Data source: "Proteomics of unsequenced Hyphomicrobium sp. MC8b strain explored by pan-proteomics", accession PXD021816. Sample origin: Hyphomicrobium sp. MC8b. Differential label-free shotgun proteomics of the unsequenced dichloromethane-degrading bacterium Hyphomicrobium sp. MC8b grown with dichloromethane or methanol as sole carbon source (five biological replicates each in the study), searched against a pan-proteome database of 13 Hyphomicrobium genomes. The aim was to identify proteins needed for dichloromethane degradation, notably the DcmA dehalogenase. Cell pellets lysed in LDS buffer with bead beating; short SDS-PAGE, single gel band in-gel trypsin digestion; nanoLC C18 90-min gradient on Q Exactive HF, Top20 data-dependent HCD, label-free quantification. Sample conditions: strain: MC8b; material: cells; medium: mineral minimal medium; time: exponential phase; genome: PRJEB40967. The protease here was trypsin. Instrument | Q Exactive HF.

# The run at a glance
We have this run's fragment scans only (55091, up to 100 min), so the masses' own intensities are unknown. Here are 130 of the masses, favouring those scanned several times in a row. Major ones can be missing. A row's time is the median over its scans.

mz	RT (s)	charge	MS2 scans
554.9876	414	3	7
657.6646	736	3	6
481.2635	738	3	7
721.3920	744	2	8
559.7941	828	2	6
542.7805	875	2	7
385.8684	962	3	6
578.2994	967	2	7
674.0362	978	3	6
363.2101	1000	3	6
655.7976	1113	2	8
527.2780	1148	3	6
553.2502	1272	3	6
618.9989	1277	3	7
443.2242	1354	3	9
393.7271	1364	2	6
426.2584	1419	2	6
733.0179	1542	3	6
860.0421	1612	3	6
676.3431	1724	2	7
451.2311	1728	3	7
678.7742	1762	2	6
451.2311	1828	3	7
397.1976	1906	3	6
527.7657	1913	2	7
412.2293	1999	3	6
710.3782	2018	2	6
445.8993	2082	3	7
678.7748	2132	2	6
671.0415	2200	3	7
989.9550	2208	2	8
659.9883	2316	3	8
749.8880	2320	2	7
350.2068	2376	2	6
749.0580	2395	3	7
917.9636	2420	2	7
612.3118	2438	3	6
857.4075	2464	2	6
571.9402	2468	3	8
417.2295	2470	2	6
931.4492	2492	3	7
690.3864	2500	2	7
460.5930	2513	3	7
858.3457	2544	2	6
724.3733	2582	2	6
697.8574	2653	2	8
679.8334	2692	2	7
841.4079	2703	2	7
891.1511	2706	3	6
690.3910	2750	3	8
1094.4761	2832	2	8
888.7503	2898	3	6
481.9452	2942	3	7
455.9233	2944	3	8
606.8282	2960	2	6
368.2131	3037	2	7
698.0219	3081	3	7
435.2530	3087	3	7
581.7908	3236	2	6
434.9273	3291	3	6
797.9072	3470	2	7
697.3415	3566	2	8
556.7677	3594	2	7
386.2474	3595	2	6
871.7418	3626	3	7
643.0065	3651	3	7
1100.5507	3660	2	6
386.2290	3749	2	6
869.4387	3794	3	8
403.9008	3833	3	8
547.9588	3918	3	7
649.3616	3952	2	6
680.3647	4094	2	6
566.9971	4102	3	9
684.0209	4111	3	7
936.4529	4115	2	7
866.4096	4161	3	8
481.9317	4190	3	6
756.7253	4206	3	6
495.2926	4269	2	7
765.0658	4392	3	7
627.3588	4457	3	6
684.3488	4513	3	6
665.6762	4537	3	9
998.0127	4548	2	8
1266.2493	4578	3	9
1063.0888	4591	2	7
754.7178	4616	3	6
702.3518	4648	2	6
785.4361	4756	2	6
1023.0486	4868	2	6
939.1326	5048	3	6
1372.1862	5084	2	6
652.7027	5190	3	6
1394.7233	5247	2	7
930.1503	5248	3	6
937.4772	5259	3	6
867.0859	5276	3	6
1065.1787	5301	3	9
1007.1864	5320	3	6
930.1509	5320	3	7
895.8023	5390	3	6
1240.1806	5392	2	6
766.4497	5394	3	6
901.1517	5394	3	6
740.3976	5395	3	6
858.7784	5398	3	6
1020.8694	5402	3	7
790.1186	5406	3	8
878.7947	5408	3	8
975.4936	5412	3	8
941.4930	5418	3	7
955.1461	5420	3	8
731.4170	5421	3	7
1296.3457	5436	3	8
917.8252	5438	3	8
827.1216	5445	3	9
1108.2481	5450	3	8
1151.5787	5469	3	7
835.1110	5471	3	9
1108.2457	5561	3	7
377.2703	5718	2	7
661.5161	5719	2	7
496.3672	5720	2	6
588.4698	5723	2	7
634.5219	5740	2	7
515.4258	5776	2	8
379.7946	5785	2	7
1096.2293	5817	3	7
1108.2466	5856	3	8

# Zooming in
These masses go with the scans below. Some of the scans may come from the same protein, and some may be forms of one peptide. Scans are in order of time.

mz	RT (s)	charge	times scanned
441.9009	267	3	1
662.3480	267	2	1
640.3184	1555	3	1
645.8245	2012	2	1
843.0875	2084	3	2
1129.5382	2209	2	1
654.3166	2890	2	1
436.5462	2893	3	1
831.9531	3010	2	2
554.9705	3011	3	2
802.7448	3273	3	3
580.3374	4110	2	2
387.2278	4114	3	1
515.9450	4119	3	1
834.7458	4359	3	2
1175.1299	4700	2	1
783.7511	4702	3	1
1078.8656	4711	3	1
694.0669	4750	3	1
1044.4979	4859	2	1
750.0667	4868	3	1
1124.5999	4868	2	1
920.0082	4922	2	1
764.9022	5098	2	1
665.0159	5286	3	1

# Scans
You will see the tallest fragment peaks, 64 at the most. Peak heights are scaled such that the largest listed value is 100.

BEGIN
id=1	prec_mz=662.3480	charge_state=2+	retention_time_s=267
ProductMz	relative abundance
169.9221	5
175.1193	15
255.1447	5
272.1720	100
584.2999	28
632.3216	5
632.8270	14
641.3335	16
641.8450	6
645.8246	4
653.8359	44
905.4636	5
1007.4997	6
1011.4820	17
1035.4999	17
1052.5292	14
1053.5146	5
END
Possible sequences:
* RRHEIGSSEPR (90%)
Protein: Ribonuclease E (rne, N0B2L6, Hyphomicrobium denitrificans)
Matched peaks: y1 = 175.12 | y2-NH3 = 255.14 | y2 = 272.17 | y10++ = 584.30 | precursor-NH3++ = 653.84 | b8-H2O = 905.46 | y9 = 1011.48 | b9-NH3 = 1035.50 | b9 = 1052.53

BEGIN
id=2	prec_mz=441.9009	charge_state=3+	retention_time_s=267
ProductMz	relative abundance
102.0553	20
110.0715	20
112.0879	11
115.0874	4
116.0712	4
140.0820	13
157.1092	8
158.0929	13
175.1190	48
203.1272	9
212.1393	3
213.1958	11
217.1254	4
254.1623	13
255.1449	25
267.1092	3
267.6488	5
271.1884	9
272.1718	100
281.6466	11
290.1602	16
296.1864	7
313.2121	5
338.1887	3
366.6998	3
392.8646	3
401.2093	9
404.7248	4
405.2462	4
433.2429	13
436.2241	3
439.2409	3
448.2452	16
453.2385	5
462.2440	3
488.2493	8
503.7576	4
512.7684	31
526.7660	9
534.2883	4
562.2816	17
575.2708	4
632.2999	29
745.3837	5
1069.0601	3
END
Possible sequences:
* RRHEIGSSEPR (99%)
Protein: Ribonuclease E (rne, N0B2L6, Hyphomicrobium denitrificans)
Matched peaks: immonium E = 102.06 | immonium H = 110.07 | immonium R-NH3 = 112.09 | b2++ = 157.11 | y1-NH3 = 158.09 | y1 = 175.12 | b3-NH3++ = 217.13 | y2-H2O = 254.16 | y2-NH3 = 255.14 | int. HE = 267.11 | y2 = 272.17 | b4-NH3++ = 281.65 | b4++ = 290.16 | b2-NH3 = 296.19 | b2 = 313.21 | b5-NH3++ = 338.19 | b6-NH3++ = 366.70 | y3 = 401.21 | b3-NH3 = 433.24 | precursor-NH3+++ = 436.22 | b8-H2O++ = 453.24 | b8++ = 462.24 | y4 = 488.25 | b9++ = 526.77 | b4-NH3 = 562.28 | y5 = 575.27 | y6 = 632.30 | y7 = 745.38

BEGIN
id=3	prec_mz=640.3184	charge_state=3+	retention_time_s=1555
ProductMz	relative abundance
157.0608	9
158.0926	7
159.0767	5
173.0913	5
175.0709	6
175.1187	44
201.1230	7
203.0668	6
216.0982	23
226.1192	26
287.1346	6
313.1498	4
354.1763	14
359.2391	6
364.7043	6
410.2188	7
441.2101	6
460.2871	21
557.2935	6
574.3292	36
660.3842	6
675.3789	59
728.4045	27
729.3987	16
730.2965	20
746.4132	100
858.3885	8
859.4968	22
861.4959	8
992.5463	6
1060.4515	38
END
Possible sequences: not identified

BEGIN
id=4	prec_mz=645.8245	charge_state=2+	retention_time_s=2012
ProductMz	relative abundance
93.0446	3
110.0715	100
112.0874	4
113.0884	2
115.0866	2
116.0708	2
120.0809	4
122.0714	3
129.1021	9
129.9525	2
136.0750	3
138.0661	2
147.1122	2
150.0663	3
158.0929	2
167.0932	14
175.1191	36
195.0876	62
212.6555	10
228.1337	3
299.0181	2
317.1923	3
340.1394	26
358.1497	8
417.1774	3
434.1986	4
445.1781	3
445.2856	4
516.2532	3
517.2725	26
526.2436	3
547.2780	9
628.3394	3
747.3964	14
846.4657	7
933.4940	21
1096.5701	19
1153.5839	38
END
Possible sequences:
* HGYSVTVLGSDR (99%)
Protein: Ribonuclease E (rne, N0B2L6, Hyphomicrobium denitrificans)
Matched peaks: immonium H = 110.07 | immonium R-NH3 = 112.09 | immonium Y = 136.08 | y1-NH3 = 158.09 | a2 = 167.09 | y1 = 175.12 | b2 = 195.09 | b3-H2O = 340.14 | b3 = 358.15 | y4-NH3 = 417.18 | y4 = 434.20 | b4 = 445.18 | b5-H2O = 526.24 | y5 = 547.28 | y6-H2O = 628.34 | y7 = 747.40 | y8 = 846.47 | y9 = 933.49 | y10 = 1096.57 | y11 = 1153.58

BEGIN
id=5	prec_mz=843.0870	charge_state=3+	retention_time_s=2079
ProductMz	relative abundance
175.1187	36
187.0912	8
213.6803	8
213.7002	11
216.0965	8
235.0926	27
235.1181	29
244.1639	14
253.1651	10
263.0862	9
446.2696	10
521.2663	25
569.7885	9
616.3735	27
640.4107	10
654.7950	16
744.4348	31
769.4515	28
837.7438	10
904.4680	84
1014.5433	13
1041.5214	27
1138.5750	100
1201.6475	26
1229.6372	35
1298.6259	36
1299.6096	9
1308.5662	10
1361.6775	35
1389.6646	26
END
Possible sequences:
* LRTGVLEGSTSQC(cam)PHC(cam)QGTGIIR (90%)
Protein: Ribonuclease E (rne, N0B2L6, Hyphomicrobium denitrificans)
Matched peaks: y1 = 175.12 | int. SQ = 216.10 | int. PH = 235.12 | b2-NH3 = 253.17 | y9++ = 521.27 | y10++ = 569.79 | y6 = 616.37 | b6 = 640.41 | y7 = 744.43 | b7 = 769.45 | y8 = 904.47 | b10 = 1014.54 | y9 = 1041.52 | y10 = 1138.58 | a12 = 1201.65 | b12 = 1229.64 | y11 = 1298.63 | a13 = 1361.68 | b13 = 1389.66

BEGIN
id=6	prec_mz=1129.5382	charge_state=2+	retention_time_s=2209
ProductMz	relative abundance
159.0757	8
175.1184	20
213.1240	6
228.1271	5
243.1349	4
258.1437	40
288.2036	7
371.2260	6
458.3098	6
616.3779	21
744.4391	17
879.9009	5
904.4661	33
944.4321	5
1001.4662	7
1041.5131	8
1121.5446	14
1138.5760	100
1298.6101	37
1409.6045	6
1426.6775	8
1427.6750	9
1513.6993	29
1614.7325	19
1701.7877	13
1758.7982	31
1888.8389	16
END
Relative to scan 5, this peptide measures about 269.18 Da lighter. Recurring here: that scan's y1, y6, y7, y8, y9, y10 and y11. Shifted by that mass: that scan's b6 to 371.23 (b4 here).
Possible sequences:
* TGVLEGSTSQC(cam)PHC(cam)QGTGIIR (99%)
Protein: Ribonuclease E (rne, N0B2L6, Hyphomicrobium denitrificans)
Matched peaks: b2 = 159.08 | y1 = 175.12 | int. LE = 243.13 | b3 = 258.14 | y2 = 288.20 | b4 = 371.23 | y4 = 458.31 | y6 = 616.38 | y7 = 744.44 | y16++ = 879.90 | y8 = 904.47 | y17++ = 944.43 | y9 = 1041.51 | y10-NH3 = 1121.54 | y10 = 1138.58 | y11 = 1298.61 | y12 = 1426.68 | y12 13C = 1427.68 | y13 = 1513.70 | y14 = 1614.73 | y15 = 1701.79 | y16 = 1758.80

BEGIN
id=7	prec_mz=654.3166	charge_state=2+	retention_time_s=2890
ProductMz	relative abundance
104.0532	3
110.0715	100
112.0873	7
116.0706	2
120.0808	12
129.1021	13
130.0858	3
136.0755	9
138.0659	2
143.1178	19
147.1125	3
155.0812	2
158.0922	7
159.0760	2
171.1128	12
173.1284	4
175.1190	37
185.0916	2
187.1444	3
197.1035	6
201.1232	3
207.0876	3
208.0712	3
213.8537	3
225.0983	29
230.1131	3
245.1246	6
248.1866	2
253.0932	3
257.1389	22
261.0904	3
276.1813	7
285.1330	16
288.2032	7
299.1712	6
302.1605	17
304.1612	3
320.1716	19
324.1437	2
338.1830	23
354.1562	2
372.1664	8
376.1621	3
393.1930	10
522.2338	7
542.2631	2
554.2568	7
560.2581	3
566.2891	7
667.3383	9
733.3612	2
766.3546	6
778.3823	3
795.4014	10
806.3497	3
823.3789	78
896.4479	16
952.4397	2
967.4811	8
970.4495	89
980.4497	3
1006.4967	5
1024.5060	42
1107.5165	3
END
Possible sequences:
* ISHFGLMEMSR (99%)
Protein: Ribonuclease E (rne, N0B2L6, Hyphomicrobium denitrificans)
Matched peaks: immonium M = 104.05 | immonium H = 110.07 | immonium R-NH3 = 112.09 | immonium F = 120.08 | int. GL-CO = 143.12 | y1-NH3 = 158.09 | int. GL = 171.11 | a2 = 173.13 | y1 = 175.12 | int. SH-CO = 197.10 | b2 = 201.12 | int. SH-H2O = 207.09 | int. SH = 225.10 | y2-NH3 = 245.12 | int. HF-CO = 257.14 | int. ME = 261.09 | int. HF = 285.13 | b3-H2O = 320.17 | b3 = 338.18 | int. SHF-H2O = 354.16 | int. SHF = 372.17 | y3-NH3 = 376.16 | y3 = 393.19 | y4 = 522.23 | y9++ = 554.26 | y6 = 766.35 | y7-NH3 = 806.35 | y7 = 823.38 | y8-H2O = 952.44 | y8 = 970.45 | y9 = 1107.52

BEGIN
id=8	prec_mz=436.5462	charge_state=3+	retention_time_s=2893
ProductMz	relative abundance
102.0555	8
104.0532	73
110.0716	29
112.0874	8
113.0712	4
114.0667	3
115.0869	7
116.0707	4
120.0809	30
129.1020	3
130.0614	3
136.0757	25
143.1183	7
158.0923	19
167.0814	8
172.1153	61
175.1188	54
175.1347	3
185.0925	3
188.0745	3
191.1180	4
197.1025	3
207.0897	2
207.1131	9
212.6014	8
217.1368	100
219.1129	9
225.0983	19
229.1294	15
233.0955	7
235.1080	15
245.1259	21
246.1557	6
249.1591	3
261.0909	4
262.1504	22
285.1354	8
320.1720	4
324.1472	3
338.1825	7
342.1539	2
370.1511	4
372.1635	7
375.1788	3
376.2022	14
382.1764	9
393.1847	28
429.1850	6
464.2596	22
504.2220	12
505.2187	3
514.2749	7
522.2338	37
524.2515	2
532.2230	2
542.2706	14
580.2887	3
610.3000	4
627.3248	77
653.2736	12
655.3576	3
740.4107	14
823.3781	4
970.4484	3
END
Same neutral mass as scan 7, in a different charge state and at about the same time. Shared peaks include scan 7's b3, y1, y4, y7 and y8.
Possible sequences:
* ISHFGLMEMSR (99%)
Protein: Ribonuclease E (rne, N0B2L6, Hyphomicrobium denitrificans)
Matched peaks: immonium E = 102.06 | immonium M = 104.05 | immonium H = 110.07 | immonium R-NH3 = 112.09 | immonium F = 120.08 | y1-NH3 = 158.09 | y1 = 175.12 | y3++ = 197.10 | int. SH-H2O = 207.09 | int. SH = 225.10 | int. ME-CO = 233.10 | y2-NH3 = 245.13 | int. ME = 261.09 | y2 = 262.15 | int. HF = 285.14 | b3-H2O = 320.17 | b3 = 338.18 | int. HFG = 342.15 | int. SHF = 372.16 | y3-H2O = 375.18 | int. SHFG = 429.19 | y4-H2O = 504.22 | a5 = 514.27 | y4 = 522.23 | b5 = 542.27 | y5 = 653.27 | b6 = 655.36 | y7 = 823.38 | y8 = 970.45

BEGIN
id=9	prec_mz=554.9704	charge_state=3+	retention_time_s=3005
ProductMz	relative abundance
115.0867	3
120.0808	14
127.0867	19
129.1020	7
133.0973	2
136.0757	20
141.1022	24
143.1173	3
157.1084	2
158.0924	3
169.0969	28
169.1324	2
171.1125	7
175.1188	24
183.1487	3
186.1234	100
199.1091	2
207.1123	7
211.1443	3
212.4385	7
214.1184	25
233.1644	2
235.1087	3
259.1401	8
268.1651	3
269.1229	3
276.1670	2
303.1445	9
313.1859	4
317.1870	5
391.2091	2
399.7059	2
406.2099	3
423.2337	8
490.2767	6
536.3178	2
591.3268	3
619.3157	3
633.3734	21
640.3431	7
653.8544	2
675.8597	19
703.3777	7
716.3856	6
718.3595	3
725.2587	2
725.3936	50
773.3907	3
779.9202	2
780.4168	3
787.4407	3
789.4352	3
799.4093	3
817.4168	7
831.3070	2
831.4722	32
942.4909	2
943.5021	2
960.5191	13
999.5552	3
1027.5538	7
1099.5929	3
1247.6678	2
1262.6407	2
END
Possible sequences:
* NVVAYREPTPLFTR (99%)
Protein: Ribonuclease E (rne, N0B2L6, Hyphomicrobium denitrificans)
Matched peaks: immonium F = 120.08 | immonium Y = 136.08 | int. VA-CO = 143.12 | y1-H2O = 157.11 | y1-NH3 = 158.09 | int. VA = 171.11 | y1 = 175.12 | int. PL-CO = 183.15 | a2 = 186.12 | int. PT = 199.11 | int. AY-CO = 207.11 | int. PL = 211.14 | b2 = 214.12 | int. AY = 235.11 | y2-NH3 = 259.14 | y2 = 276.17 | b3 = 313.19 | y5++ = 317.19 | int. AYR = 391.21 | y3-NH3 = 406.21 | y3 = 423.23 | int. VAYR = 490.28 | y4 = 536.32 | y5 = 633.37 | y10++ = 640.34 | y11++ = 675.86 | y12-H2O++ = 716.39 | y12++ = 725.39 | y7 = 831.47 | y8 = 960.52 | y9-NH3 = 1099.59 | y10-NH3 = 1262.64

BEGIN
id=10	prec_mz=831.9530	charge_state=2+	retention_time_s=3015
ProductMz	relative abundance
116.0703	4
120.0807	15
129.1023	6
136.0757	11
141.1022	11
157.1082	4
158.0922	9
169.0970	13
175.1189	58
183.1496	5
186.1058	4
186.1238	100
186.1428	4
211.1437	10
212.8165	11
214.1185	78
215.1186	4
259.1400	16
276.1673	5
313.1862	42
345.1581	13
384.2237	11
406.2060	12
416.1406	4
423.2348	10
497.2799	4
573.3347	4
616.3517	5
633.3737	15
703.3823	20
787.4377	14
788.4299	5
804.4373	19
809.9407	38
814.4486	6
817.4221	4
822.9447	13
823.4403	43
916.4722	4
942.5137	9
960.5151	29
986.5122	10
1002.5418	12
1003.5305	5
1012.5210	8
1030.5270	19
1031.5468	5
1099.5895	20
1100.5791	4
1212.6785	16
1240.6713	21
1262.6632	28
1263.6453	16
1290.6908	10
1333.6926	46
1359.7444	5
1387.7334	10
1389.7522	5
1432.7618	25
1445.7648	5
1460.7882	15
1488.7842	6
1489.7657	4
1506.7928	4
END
The same neutral mass as scan 9, in a different charge state and at about the same time. Shared peaks include scan 9's b2, b3, y1, y2, y3, y5 and y8.
Possible sequences:
* NVVAYREPTPLFTR (99%)
Protein: Ribonuclease E (rne, N0B2L6, Hyphomicrobium denitrificans)
Matched peaks: immonium F = 120.08 | immonium Y = 136.08 | y1-H2O = 157.11 | y1-NH3 = 158.09 | y1 = 175.12 | int. PL-CO = 183.15 | a2 = 186.12 | int. PL = 211.14 | b2 = 214.12 | y2-NH3 = 259.14 | y2 = 276.17 | b3 = 313.19 | b4 = 384.22 | y3-NH3 = 406.21 | y3 = 423.23 | y5-NH3 = 616.35 | y5 = 633.37 | b6 = 703.38 | y7-NH3 = 814.45 | precursor-H2O++ = 822.94 | precursor-NH3++ = 823.44 | y8-H2O = 942.51 | y8 = 960.52 | a9 = 1002.54 | b9-H2O = 1012.52 | b9 = 1030.53 | y9-NH3 = 1099.59 | a11 = 1212.68 | b11 = 1240.67 | y10-NH3 = 1262.66 | y11-NH3 = 1333.69 | a12 = 1359.74 | b12 = 1387.73 | y12-NH3 = 1432.76 | a13 = 1460.79 | b13 = 1488.78

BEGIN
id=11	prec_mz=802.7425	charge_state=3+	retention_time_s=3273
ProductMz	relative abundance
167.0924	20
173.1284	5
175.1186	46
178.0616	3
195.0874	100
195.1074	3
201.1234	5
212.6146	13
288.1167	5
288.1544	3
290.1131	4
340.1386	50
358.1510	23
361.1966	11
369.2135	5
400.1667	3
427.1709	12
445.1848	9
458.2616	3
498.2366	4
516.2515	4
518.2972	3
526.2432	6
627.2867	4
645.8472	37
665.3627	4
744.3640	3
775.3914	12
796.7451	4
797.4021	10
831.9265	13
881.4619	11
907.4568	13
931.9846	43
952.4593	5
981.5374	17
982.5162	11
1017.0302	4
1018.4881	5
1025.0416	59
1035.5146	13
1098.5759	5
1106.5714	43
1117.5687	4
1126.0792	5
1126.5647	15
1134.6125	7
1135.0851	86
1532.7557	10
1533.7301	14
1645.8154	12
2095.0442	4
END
Compared with scan 4, this peptide measures about 1115.57 Da heavier. Shared peaks include that scan's b2, b3, b4 and y1.
Possible sequences:
* HGYSVTVLGSDRVQGANFTVE(me)R (85%)
Protein: Ribonuclease E (rne, N0B2L6, Hyphomicrobium denitrificans)
Matched peaks: a2 = 167.09 | int. VT-CO = 173.13 | y1 = 175.12 | b2 = 195.09 | int. VT = 201.12 | int. SVT = 288.15 | b3-H2O = 340.14 | b3 = 358.15 | b4-H2O = 427.17 | b4 = 445.18 | y4 = 518.30 | b5-H2O = 526.24 | b6-H2O = 627.29 | y11++ = 645.85 | y5 = 665.36 | b7 = 744.36 | y14++ = 775.39 | precursor-H2O+++ = 796.75 | y15++ = 831.93 | y16++ = 881.46 | y8 = 907.46 | y17++ = 931.98 | y18++ = 981.54 | y9-NH3 = 1018.49 | y19++ = 1025.04 | y9 = 1035.51 | y20++ = 1106.57 | y10-NH3 = 1117.57 | y21-H2O++ = 1126.08 | y21-NH3++ = 1126.56 | y10 = 1134.61 | y21++ = 1135.09 | y14-NH3 = 1532.76 | y15-NH3 = 1645.82

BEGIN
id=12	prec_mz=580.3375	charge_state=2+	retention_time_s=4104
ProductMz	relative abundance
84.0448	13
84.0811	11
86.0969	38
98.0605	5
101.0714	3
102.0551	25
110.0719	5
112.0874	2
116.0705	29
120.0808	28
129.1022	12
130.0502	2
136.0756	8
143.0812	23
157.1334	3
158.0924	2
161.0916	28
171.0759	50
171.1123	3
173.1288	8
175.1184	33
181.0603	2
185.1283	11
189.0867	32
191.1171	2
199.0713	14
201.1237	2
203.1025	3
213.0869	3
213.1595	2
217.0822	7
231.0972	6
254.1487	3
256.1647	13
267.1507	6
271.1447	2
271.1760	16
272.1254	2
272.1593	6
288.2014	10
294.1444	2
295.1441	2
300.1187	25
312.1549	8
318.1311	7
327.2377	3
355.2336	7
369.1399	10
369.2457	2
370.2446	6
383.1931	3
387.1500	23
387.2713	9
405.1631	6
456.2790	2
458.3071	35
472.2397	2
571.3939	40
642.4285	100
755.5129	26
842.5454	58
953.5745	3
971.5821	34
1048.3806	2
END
Possible sequences:
* STESIALAVLR (99%)
Protein: Ribonuclease E (rne, N0B2L6, Hyphomicrobium denitrificans)
Matched peaks: immonium E-H2O = 84.04 | immonium L/I = 86.10 | immonium E = 102.06 | immonium R-NH3 = 112.09 | int. IA-CO = 157.13 | y1-NH3 = 158.09 | a2 = 161.09 | b2-H2O = 171.08 | int. AV = 171.11 | int. SI-CO = 173.13 | y1 = 175.12 | int. IA = 185.13 | b2 = 189.09 | int. ES-H2O = 199.07 | int. SI = 201.12 | int. TE-CO = 203.10 | int. TE-H2O = 213.09 | int. VL = 213.16 | int. ES = 217.08 | int. TE = 231.10 | int. SIA-H2O = 254.15 | int. ALA = 256.16 | y2-NH3 = 271.18 | int. SIA = 272.16 | y2 = 288.20 | b3-H2O = 300.12 | b3 = 318.13 | int. ALAV = 355.23 | y3-NH3 = 370.24 | b4-H2O = 387.15 | y3 = 387.27 | b4 = 405.16 | y4 = 458.31 | y5 = 571.39 | y6 = 642.43 | y7 = 755.51 | y8 = 842.55 | y9-H2O = 953.57 | y9 = 971.58

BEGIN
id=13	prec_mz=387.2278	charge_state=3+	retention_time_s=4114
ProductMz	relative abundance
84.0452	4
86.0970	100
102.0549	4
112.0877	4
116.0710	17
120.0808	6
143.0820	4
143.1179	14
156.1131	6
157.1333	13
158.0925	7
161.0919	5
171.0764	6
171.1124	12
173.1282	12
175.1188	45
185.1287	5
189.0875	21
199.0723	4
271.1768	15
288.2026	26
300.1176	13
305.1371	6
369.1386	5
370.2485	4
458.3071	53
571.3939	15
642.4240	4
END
Same neutral mass as scan 12, in a different charge state and at about the same time. Recurring here: that scan's b2, y1, y2, y4, y5 and y6.
Possible sequences:
* STESIALAVLR (99%)
Protein: Ribonuclease E (rne, N0B2L6, Hyphomicrobium denitrificans)
Matched peaks: immonium E-H2O = 84.05 | immonium L/I = 86.10 | immonium E = 102.05 | immonium R-NH3 = 112.09 | int. AV-CO = 143.12 | int. IA-CO = 157.13 | y1-NH3 = 158.09 | a2 = 161.09 | b2-H2O = 171.08 | int. AV = 171.11 | y1 = 175.12 | int. IA = 185.13 | b2 = 189.09 | y2-NH3 = 271.18 | y2 = 288.20 | b3-H2O = 300.12 | y3-NH3 = 370.25 | y4 = 458.31 | y5 = 571.39 | y6 = 642.42

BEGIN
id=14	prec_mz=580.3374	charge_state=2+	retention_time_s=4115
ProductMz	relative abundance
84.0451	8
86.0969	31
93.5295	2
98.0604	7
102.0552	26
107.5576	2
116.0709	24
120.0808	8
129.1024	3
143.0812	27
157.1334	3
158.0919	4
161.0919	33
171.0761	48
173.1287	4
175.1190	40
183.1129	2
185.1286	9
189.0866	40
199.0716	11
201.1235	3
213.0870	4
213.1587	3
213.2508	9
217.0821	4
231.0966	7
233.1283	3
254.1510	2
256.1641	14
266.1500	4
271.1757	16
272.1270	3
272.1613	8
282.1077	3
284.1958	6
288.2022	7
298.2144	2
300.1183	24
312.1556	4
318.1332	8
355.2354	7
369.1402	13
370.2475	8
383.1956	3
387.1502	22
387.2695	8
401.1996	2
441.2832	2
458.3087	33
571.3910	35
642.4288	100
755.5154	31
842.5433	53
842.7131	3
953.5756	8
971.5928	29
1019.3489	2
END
The same precursor as scan 12 and at about the same time. The peaks in common include that scan's y2, y3, y4, y5, y6, y7, y8 and y9.
Possible sequences:
* STESIALAVLR (99%)
Protein: Ribonuclease E (rne, N0B2L6, Hyphomicrobium denitrificans)
Matched peaks: immonium E-H2O = 84.05 | immonium L/I = 86.10 | immonium E = 102.06 | int. IA-CO = 157.13 | y1-NH3 = 158.09 | a2 = 161.09 | b2-H2O = 171.08 | int. SI-CO = 173.13 | y1 = 175.12 | int. SI-H2O = 183.11 | int. IA = 185.13 | b2 = 189.09 | int. ES-H2O = 199.07 | int. SI = 201.12 | int. TE-H2O = 213.09 | int. VL = 213.16 | int. ES = 217.08 | int. TE = 231.10 | int. SIA-H2O = 254.15 | int. ALA = 256.16 | y2-NH3 = 271.18 | int. SIA = 272.16 | int. LAV = 284.20 | y2 = 288.20 | int. IAL = 298.21 | b3-H2O = 300.12 | b3 = 318.13 | int. ALAV = 355.24 | y3-NH3 = 370.25 | b4-H2O = 387.15 | y3 = 387.27 | int. ESIA = 401.20 | y4-NH3 = 441.28 | y4 = 458.31 | y5 = 571.39 | y6 = 642.43 | y7 = 755.52 | y8 = 842.54 | y9-H2O = 953.58 | y9 = 971.59

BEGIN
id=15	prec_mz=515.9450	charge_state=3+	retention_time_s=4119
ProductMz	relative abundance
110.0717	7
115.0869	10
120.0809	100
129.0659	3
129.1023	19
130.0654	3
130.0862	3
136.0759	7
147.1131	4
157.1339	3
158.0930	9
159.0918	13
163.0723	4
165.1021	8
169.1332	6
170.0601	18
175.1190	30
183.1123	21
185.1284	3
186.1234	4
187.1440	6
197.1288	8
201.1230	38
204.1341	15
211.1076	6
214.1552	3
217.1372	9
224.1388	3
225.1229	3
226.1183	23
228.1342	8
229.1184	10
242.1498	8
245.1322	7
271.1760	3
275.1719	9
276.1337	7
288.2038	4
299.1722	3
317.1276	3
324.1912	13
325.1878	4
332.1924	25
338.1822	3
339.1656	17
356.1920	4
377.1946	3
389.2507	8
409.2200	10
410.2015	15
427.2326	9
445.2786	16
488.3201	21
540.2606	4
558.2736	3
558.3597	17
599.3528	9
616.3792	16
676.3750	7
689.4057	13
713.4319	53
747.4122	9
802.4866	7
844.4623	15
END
Possible sequences:
* QLNAMFQPQVTLR (99%)
Protein: Ribonuclease E (rne, N0B2L6, Hyphomicrobium denitrificans)
Matched peaks: immonium F = 120.08 | y1-NH3 = 158.09 | y1 = 175.12 | int. VT-H2O = 183.11 | y3-H2O++ = 186.12 | int. VT = 201.12 | a2 = 214.16 | b2-H2O = 224.14 | b2-NH3 = 225.12 | int. QP = 226.12 | int. LN = 228.13 | b2 = 242.15 | y2-NH3 = 271.18 | int. FQ = 276.13 | y2 = 288.20 | int. LNA = 299.17 | int. NAM = 317.13 | int. PQV = 325.19 | b3-H2O = 338.18 | b3-NH3 = 339.17 | b3 = 356.19 | y3 = 389.25 | b4-H2O = 409.22 | b4-NH3 = 410.20 | b4 = 427.23 | y4 = 488.32 | b5-H2O = 540.26 | b5 = 558.27 | y5-NH3 = 599.35 | y5 = 616.38 | y6 = 713.43

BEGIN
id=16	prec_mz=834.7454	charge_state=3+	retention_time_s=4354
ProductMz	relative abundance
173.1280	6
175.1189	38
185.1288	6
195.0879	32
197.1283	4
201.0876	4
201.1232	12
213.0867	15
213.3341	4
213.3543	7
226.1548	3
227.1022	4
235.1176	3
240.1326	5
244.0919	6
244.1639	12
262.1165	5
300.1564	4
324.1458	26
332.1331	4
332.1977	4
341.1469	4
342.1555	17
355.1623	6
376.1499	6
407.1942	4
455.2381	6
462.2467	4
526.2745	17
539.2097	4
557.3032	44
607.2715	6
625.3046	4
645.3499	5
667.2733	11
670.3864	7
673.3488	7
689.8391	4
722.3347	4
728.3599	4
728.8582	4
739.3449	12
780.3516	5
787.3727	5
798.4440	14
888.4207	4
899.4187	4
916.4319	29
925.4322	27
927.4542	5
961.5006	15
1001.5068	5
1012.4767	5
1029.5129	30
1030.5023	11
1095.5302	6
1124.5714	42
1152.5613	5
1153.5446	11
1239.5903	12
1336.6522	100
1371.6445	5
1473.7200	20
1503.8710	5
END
Possible sequences:
* HGFLAFNEIHPDYYQIPVADR (99%)
Protein: a variant or close relative of Ribonuclease E (rne, N0B2L6, Hyphomicrobium denitrificans)
Matched peaks: y1 = 175.12 | int. LA = 185.13 | b2 = 195.09 | int. PV = 197.13 | int. PD = 213.09 | int. HP = 235.12 | int. NE = 244.09 | int. FN = 262.12 | b3-H2O = 324.15 | int. FLA = 332.20 | b3 = 342.16 | int. PDY = 376.15 | b4 = 455.24 | b5 = 526.27 | int. PDYY = 539.21 | y5 = 557.30 | a6 = 645.35 | int. PDYYQ = 667.27 | y6 = 670.39 | b6 = 673.35 | b12++ = 689.84 | y12-H2O++ = 728.36 | y12-H2O++ 13C = 728.86 | int. PDYYQI = 780.35 | y7 = 798.44 | b8 = 916.43 | y8 = 961.50 | b9-NH3 = 1012.48 | b9 = 1029.51 | y9 = 1124.57 | y10 = 1239.59 | y11 = 1336.65 | y12 = 1473.72

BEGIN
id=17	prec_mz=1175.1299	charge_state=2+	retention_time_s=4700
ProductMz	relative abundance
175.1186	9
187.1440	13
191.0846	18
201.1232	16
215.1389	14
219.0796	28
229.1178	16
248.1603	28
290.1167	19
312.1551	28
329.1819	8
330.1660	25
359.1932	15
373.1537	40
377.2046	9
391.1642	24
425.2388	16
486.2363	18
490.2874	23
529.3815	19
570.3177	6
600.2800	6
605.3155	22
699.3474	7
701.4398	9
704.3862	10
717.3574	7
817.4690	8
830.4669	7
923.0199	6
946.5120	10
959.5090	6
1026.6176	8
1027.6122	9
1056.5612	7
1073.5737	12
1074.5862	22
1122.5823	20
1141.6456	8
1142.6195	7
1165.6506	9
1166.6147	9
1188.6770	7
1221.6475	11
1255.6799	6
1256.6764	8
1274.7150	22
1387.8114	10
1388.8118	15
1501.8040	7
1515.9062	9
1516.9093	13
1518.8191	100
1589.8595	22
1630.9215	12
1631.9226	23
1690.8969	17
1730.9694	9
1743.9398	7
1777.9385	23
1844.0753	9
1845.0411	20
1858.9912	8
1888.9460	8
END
Possible sequences:
* DLTLQSTAPSLVYEEGDLIKR picked at isotope +1 (99%)
Protein: Ribonuclease E (rne, N0B2L6, Hyphomicrobium denitrificans)
Matched peaks: y1 = 175.12 | a2 = 201.12 | b2 = 229.12 | b3-H2O = 312.16 | int. LQS = 329.18 | b3 = 330.17 | b4-H2O = 425.24 | y4 = 529.38 | y6 = 701.44 | y7 = 830.47 | y8 = 959.51 | y9 = 1122.58 | y10 = 1221.65 | y13-NH3 = 1501.80 | y13 = 1518.82 | y14 = 1589.86 | y15 = 1690.90 | y16 = 1777.94 | y17-NH3 = 1888.95

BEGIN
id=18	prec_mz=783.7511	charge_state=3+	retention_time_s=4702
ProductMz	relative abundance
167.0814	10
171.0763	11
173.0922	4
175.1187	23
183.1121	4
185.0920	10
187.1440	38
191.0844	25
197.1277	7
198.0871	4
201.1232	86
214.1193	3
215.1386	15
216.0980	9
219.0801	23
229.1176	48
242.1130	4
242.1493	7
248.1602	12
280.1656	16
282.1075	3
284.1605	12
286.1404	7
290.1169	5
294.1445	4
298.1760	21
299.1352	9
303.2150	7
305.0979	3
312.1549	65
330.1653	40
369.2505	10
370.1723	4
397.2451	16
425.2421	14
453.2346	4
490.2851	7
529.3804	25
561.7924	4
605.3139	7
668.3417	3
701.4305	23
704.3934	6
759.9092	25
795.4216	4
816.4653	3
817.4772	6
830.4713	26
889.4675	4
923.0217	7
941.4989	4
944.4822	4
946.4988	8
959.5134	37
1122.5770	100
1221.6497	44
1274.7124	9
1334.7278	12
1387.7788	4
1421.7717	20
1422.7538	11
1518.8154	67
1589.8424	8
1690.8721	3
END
Possible sequences:
* DLTLQSTAPSLVYEEGDLIKR picked at isotope +1 (99%)
Protein: Ribonuclease E (rne, N0B2L6, Hyphomicrobium denitrificans)
Matched peaks: int. PS-H2O = 167.08 | int. TA = 173.09 | y1 = 175.12 | int. PS = 185.09 | int. LT-CO = 187.14 | int. LT-H2O = 197.13 | int. QS-H2O = 198.09 | a2 = 201.12 | int. LT = 215.14 | int. QS = 216.10 | b2 = 229.12 | int. LQ = 242.15 | int. PSL-H2O = 280.17 | int. GDL = 286.14 | int. PSL = 298.18 | y2 = 303.22 | b3-H2O = 312.15 | b3 = 330.17 | int. PSLV = 397.25 | b4-H2O = 425.24 | y4 = 529.38 | y9++ = 561.79 | y6 = 701.43 | y13++ = 759.91 | y14++ = 795.42 | y7 = 830.47 | y16++ = 889.47 | y8-H2O = 941.50 | y8 = 959.51 | y9 = 1122.58 | y10 = 1221.65 | y11 = 1334.73 | y12 = 1421.77 | y13 = 1518.82 | y14 = 1589.84

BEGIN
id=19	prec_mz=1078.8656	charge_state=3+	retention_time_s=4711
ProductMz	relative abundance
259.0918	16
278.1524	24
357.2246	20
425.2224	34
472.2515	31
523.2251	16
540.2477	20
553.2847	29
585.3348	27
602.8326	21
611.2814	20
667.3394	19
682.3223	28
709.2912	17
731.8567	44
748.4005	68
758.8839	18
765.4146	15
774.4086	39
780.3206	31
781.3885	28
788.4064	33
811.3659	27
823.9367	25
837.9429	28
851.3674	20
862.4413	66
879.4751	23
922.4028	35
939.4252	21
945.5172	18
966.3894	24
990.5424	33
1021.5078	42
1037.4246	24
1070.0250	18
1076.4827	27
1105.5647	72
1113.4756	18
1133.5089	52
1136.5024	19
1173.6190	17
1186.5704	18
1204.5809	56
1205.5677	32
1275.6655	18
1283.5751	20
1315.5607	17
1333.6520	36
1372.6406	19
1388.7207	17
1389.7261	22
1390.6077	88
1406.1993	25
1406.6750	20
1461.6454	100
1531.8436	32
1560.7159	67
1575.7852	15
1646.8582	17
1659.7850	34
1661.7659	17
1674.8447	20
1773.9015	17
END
Possible sequences:
* SIRDLYNKDVEEIVVAGEAGHQEAADFMK (99%)
Protein: Ribonuclease E (rne, N0B2L6, Hyphomicrobium denitrificans)
Matched peaks: int. EE = 259.09 | y2 = 278.15 | b3 = 357.22 | y3 = 425.22 | b4 = 472.25 | y4-NH3 = 523.23 | y4 = 540.25 | b9++ = 553.28 | b5 = 585.33 | y5 = 611.28 | b11++ = 667.34 | y6 = 682.32 | b12++ = 731.86 | b6 = 748.40 | b13++ = 788.41 | y7 = 811.37 | b14++ = 837.94 | b7 = 862.44 | y8-NH3 = 922.40 | y8 = 939.43 | b8 = 990.54 | y9 = 1076.48 | b9 = 1105.56 | y10 = 1133.51 | y12-H2O = 1315.56 | y13 = 1390.61 | y14 = 1461.65 | y15 = 1560.72 | b13 = 1575.79 | y16 = 1659.79

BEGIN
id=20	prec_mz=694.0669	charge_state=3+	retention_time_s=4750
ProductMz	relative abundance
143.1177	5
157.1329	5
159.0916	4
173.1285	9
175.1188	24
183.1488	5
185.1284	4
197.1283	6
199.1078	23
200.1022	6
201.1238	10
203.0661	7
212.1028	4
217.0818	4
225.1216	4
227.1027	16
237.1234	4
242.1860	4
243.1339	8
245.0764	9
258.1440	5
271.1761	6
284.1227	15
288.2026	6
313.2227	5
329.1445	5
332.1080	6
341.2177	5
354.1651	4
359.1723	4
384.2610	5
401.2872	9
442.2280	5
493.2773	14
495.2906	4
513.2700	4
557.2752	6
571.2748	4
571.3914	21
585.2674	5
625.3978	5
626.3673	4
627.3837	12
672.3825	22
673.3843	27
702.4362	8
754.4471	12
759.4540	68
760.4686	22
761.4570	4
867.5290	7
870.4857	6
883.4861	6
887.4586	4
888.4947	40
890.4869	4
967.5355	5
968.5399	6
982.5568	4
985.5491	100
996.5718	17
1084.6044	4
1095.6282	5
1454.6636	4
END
Possible sequences:
* LKAIAQELEVPEGMGLIIR (99%)
Protein: Ribonuclease E (rne, N0B2L6, Hyphomicrobium denitrificans)
Matched peaks: int. AI-CO = 157.13 | y1 = 175.12 | int. AI = 185.13 | int. VP = 197.13 | int. PE-CO = 199.11 | int. AQ = 200.10 | int. EL-H2O = 225.12 | int. PE = 227.10 | b2 = 242.19 | int. EL = 243.13 | y2-NH3 = 271.18 | int. PEG = 284.12 | y2 = 288.20 | b3 = 313.22 | int. AQE = 329.14 | int. GMGL = 359.17 | y3-NH3 = 384.26 | y3 = 401.29 | int. IAQE = 442.23 | y9++ = 493.28 | y5 = 571.39 | int. PEGMGL = 585.27 | b6 = 625.40 | y6 = 702.44 | b7 = 754.45 | y7 = 759.45 | b8 = 867.53 | y8-H2O = 870.49 | y8 = 888.49 | y9-H2O = 967.54 | y9 = 985.55 | b9 = 996.57

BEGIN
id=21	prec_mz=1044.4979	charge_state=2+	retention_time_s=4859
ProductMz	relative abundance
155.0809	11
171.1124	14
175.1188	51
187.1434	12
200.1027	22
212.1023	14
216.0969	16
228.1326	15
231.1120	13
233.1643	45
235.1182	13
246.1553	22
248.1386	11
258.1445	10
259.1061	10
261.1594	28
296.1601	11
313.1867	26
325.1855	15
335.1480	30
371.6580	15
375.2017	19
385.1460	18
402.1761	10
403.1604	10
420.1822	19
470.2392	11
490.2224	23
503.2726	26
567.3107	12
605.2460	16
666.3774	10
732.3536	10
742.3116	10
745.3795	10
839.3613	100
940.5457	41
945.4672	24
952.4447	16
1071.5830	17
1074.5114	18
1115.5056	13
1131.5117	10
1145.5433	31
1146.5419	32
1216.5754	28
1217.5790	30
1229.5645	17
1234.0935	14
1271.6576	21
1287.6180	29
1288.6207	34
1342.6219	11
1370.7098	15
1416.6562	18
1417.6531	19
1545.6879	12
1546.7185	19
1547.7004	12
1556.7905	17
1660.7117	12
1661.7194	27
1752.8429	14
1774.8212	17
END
Possible sequences:
* QALLDEEAAAEAELEAAADR picked at isotope +2 (90%)
Protein: Ribonuclease E (rne, N0B2L6, Hyphomicrobium denitrificans)
Matched peaks: y1 = 175.12 | b2 = 200.10 | b3-NH3 = 296.16 | b3 = 313.19 | y7 = 745.38 | y9 = 945.47 | y10 = 1074.51 | y11 = 1145.54 | y11 13C = 1146.54 | y12 = 1216.58 | y12 13C = 1217.58 | y13 = 1287.62 | y13 13C = 1288.62 | y14 = 1416.66 | y14 13C = 1417.65 | y15 = 1545.69 | y16 = 1660.71 | y16 13C = 1661.72

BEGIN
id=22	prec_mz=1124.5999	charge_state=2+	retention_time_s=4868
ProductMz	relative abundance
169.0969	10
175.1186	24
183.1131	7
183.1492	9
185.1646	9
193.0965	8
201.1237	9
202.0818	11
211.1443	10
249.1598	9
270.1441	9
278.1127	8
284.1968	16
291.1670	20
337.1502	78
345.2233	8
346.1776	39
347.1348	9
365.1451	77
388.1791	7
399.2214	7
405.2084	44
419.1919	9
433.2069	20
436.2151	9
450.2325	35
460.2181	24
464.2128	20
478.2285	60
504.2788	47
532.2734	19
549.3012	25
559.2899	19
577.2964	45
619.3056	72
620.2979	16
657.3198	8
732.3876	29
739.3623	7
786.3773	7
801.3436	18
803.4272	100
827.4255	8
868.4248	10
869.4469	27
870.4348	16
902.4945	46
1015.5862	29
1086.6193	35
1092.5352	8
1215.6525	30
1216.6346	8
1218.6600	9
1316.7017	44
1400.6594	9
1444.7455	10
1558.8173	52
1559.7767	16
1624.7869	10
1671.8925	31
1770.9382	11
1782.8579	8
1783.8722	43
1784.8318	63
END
Possible sequences:
* SGGYIVINQTEALVAIDVNSGK (99%)
Protein: Ribonuclease E (rne, N0B2L6, Hyphomicrobium denitrificans)
Matched peaks: b3 = 202.08 | int. GGY = 278.11 | int. ALV = 284.20 | y3 = 291.17 | a4 = 337.15 | b4-H2O = 347.13 | b4 = 365.15 | y4-NH3 = 388.18 | int. VAID = 399.22 | y4 = 405.21 | a5 = 450.23 | b5-H2O = 460.22 | b5 = 478.23 | y5 = 504.28 | a6 = 549.30 | b6-H2O = 559.29 | b6 = 577.30 | y6 = 619.31 | y7 = 732.39 | y8 = 803.43 | y9 = 902.49 | y10 = 1015.59 | y11 = 1086.62 | y12 = 1215.65 | y13 = 1316.70 | y14 = 1444.75 | y15 = 1558.82 | y16 = 1671.89 | y17 = 1770.94

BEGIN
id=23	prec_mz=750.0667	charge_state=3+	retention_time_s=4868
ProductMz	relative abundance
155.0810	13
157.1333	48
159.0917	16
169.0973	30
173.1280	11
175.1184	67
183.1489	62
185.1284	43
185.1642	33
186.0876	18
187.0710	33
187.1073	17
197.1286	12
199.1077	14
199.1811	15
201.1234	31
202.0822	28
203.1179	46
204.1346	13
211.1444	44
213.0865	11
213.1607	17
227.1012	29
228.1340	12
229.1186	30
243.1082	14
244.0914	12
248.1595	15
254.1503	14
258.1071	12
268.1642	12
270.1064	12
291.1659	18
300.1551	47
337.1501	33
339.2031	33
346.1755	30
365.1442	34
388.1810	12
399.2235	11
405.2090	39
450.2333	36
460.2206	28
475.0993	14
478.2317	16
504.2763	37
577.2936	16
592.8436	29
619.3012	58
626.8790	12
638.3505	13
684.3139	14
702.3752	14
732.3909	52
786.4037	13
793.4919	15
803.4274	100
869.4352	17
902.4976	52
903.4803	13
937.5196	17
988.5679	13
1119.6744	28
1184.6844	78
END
Same neutral mass as scan 22, at another charge and at about the same time. The peaks in common include scan 22's b6, y3, y4, y5, y6, y7, y8 and y9.
Possible sequences:
* SGGYIVINQTEALVAIDVNSGK (99%)
Protein: Ribonuclease E (rne, N0B2L6, Hyphomicrobium denitrificans)
Matched peaks: y2-NH3 = 187.11 | b3 = 202.08 | y2 = 204.13 | y3 = 291.17 | int. AID = 300.16 | a4 = 337.15 | b4 = 365.14 | y4-NH3 = 388.18 | int. VAID = 399.22 | y4 = 405.21 | a5 = 450.23 | b5-H2O = 460.22 | b5 = 478.23 | y5 = 504.28 | b6 = 577.29 | y6 = 619.30 | y7 = 732.39 | b8-H2O = 786.40 | y8 = 803.43 | y9 = 902.50

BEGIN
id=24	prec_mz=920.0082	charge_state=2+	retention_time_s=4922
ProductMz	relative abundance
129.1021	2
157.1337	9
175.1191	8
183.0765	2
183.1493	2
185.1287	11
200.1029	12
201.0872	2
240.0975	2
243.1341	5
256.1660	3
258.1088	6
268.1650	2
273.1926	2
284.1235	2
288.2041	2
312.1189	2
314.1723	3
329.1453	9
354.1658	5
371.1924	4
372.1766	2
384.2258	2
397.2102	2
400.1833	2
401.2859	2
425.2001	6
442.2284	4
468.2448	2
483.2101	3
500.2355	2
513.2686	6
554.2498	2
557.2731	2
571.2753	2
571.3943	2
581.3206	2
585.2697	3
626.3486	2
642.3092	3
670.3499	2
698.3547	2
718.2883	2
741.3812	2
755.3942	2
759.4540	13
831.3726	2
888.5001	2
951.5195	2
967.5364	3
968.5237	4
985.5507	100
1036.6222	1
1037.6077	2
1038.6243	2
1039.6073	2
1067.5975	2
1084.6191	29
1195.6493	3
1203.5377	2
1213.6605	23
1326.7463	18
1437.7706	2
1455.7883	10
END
Relative to scan 20, this peptide measures about 241.18 Da lighter. Shared peaks include that scan's y1, y2, y3, y5, y7, y8 and y9. Shifted by that mass: that scan's b6 to 384.23 (b4 here), b7 to 513.27 (b5 here), b8 to 626.35 (b6 here), b9 to 755.39 (b7 here).
Possible sequences:
* AIAQELEVPEGMGLIIR (99%)
Protein: Ribonuclease E (rne, N0B2L6, Hyphomicrobium denitrificans)
Matched peaks: a2 = 157.13 | y1 = 175.12 | b2 = 185.13 | int. AQ = 200.10 | int. QE-H2O = 240.10 | int. EL = 243.13 | b3 = 256.17 | int. QE = 258.11 | int. PEG = 284.12 | y2 = 288.20 | int. AQE = 329.15 | int. ELE-H2O = 354.17 | int. QEL = 371.19 | int. ELE = 372.18 | b4 = 384.23 | y3 = 401.29 | int. IAQE = 442.23 | int. QELE = 500.24 | b5 = 513.27 | y5 = 571.39 | int. PEGMGL = 585.27 | b6 = 626.35 | b7 = 755.39 | y7 = 759.45 | y8 = 888.50 | b9 = 951.52 | y9-H2O = 967.54 | y9-NH3 = 968.52 | y9 = 985.55 | y10-NH3 = 1067.60 | y10 = 1084.62 | y11-H2O = 1195.65 | y11 = 1213.66 | y12 = 1326.75 | y13-H2O = 1437.77 | y13 = 1455.79

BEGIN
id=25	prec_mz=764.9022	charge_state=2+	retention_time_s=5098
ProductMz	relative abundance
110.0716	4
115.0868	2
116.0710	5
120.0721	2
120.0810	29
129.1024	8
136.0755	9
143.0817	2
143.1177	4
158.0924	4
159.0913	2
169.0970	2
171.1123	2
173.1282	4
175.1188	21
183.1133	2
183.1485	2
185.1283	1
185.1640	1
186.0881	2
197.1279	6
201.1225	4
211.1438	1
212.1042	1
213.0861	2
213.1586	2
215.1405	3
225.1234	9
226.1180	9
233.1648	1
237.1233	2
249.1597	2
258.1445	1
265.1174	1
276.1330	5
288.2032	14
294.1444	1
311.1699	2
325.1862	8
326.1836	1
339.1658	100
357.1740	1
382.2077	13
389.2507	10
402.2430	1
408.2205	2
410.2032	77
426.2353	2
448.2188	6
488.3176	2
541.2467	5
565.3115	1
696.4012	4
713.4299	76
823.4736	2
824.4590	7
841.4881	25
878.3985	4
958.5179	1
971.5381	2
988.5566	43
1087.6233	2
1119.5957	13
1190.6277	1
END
Relative to scan 15, the neutral mass is about 17.02 Da lighter. The peaks in common include scan 15's y1, y2, y3, y4 and y6. Shifted by that mass: scan 15's b2 to 225.12, b3 to 339.17, b4 to 410.20, b5 to 541.25.
Possible sequences:
* (pyro)-QLNAMFQPQVTLR (99%)
Protein: Ribonuclease E (rne, N0B2L6, Hyphomicrobium denitrificans)
Matched peaks: immonium F = 120.08 | y1-NH3 = 158.09 | int. VT-CO = 173.13 | y1 = 175.12 | int. VT-H2O = 183.11 | int. NA = 186.09 | a2 = 197.13 | int. VT = 201.12 | int. TL = 215.14 | b2 = 225.12 | int. QP = 226.12 | int. FQ = 276.13 | y2 = 288.20 | a3 = 311.17 | int. PQV = 325.19 | b3 = 339.17 | a4 = 382.21 | y3 = 389.25 | b4 = 410.20 | int. PQVT = 426.24 | y4 = 488.32 | b5 = 541.25 | y6-NH3 = 696.40 | y6 = 713.43 | y7-H2O = 823.47 | y7-NH3 = 824.46 | y7 = 841.49 | y8-NH3 = 971.54 | y8 = 988.56 | y9 = 1119.60 | y10 = 1190.63

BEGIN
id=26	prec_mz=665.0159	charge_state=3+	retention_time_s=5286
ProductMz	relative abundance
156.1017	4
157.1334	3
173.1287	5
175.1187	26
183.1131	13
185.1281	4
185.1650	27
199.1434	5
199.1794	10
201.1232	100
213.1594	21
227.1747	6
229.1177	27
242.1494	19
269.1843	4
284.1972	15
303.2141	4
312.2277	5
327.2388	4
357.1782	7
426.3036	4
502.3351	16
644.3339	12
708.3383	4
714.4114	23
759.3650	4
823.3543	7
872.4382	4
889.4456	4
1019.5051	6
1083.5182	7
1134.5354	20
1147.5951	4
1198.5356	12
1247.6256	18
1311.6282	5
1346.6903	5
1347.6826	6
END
Possible sequences:
* DLAGLIVIDFIDM(ox)EEKR (99%)
Protein: Ribonuclease E (rne, N0B2L6, Hyphomicrobium denitrificans)
Matched peaks: int. LA-CO = 157.13 | y1 = 175.12 | int. LA = 185.13 | int. IV-CO = 185.17 | int. LI-CO = 199.18 | a2 = 201.12 | int. IV = 213.16 | int. LI = 227.17 | b2 = 229.12 | int. LAG = 242.15 | int. GLI = 284.20 | y2 = 303.21 | b4 = 357.18 | y5-CH4SO = 644.33 | y5 = 708.34 | y6-CH4SO = 759.37 | y6 = 823.35 | y8 = 1083.52 | y9-CH4SO = 1134.54 | y9 = 1198.54 | y10-CH4SO = 1247.63 | y10 = 1311.63 | y11-CH4SO = 1346.69 | y11-CH4SO 13C = 1347.68

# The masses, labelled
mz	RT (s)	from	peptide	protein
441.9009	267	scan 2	RRHEIGSSEPR	rne
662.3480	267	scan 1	RRHEIGSSEPR	rne
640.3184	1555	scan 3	unlabelled	-
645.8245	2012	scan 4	HGYSVTVLGSDR	rne
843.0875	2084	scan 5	LRTGVLEGSTSQC(cam)PHC(cam)QGTGIIR	rne
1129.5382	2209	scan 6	TGVLEGSTSQC(cam)PHC(cam)QGTGIIR	rne
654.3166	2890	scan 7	ISHFGLMEMSR	rne
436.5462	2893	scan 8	ISHFGLMEMSR	rne
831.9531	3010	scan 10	NVVAYREPTPLFTR	rne
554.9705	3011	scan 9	NVVAYREPTPLFTR	rne
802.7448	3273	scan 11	HGYSVTVLGSDRVQGANFTVE(me)R	rne
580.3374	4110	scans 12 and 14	STESIALAVLR	rne
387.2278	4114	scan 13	STESIALAVLR	rne
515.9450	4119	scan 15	QLNAMFQPQVTLR	rne
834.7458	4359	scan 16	HGFLAFNEIHPDYYQIPVADR	a variant or close relative of rne
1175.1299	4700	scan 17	DLTLQSTAPSLVYEEGDLIKR picked at isotope +1	rne
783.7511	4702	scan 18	DLTLQSTAPSLVYEEGDLIKR picked at isotope +1	rne
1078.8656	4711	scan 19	SIRDLYNKDVEEIVVAGEAGHQEAADFMK	rne
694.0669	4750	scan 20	LKAIAQELEVPEGMGLIIR	rne
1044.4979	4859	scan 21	QALLDEEAAAEAELEAAADR picked at isotope +2	rne
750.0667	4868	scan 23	SGGYIVINQTEALVAIDVNSGK	rne
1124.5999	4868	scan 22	SGGYIVINQTEALVAIDVNSGK	rne
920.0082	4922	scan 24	AIAQELEVPEGMGLIIR	rne
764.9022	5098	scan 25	(pyro)-QLNAMFQPQVTLR	rne
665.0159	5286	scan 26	DLAGLIVIDFIDM(ox)EEKR	rne

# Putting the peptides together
- Scans 1, 2, 4, 5, 6, 7, 8, 9, 10, 11, 12, 13, 14, 15, 16, 17, 18, 19, 20, 21, 22, 23, 24, 25 and 26: 17 peptides of Ribonuclease E (rne, N0B2L6, Hyphomicrobium denitrificans) or of its close relatives.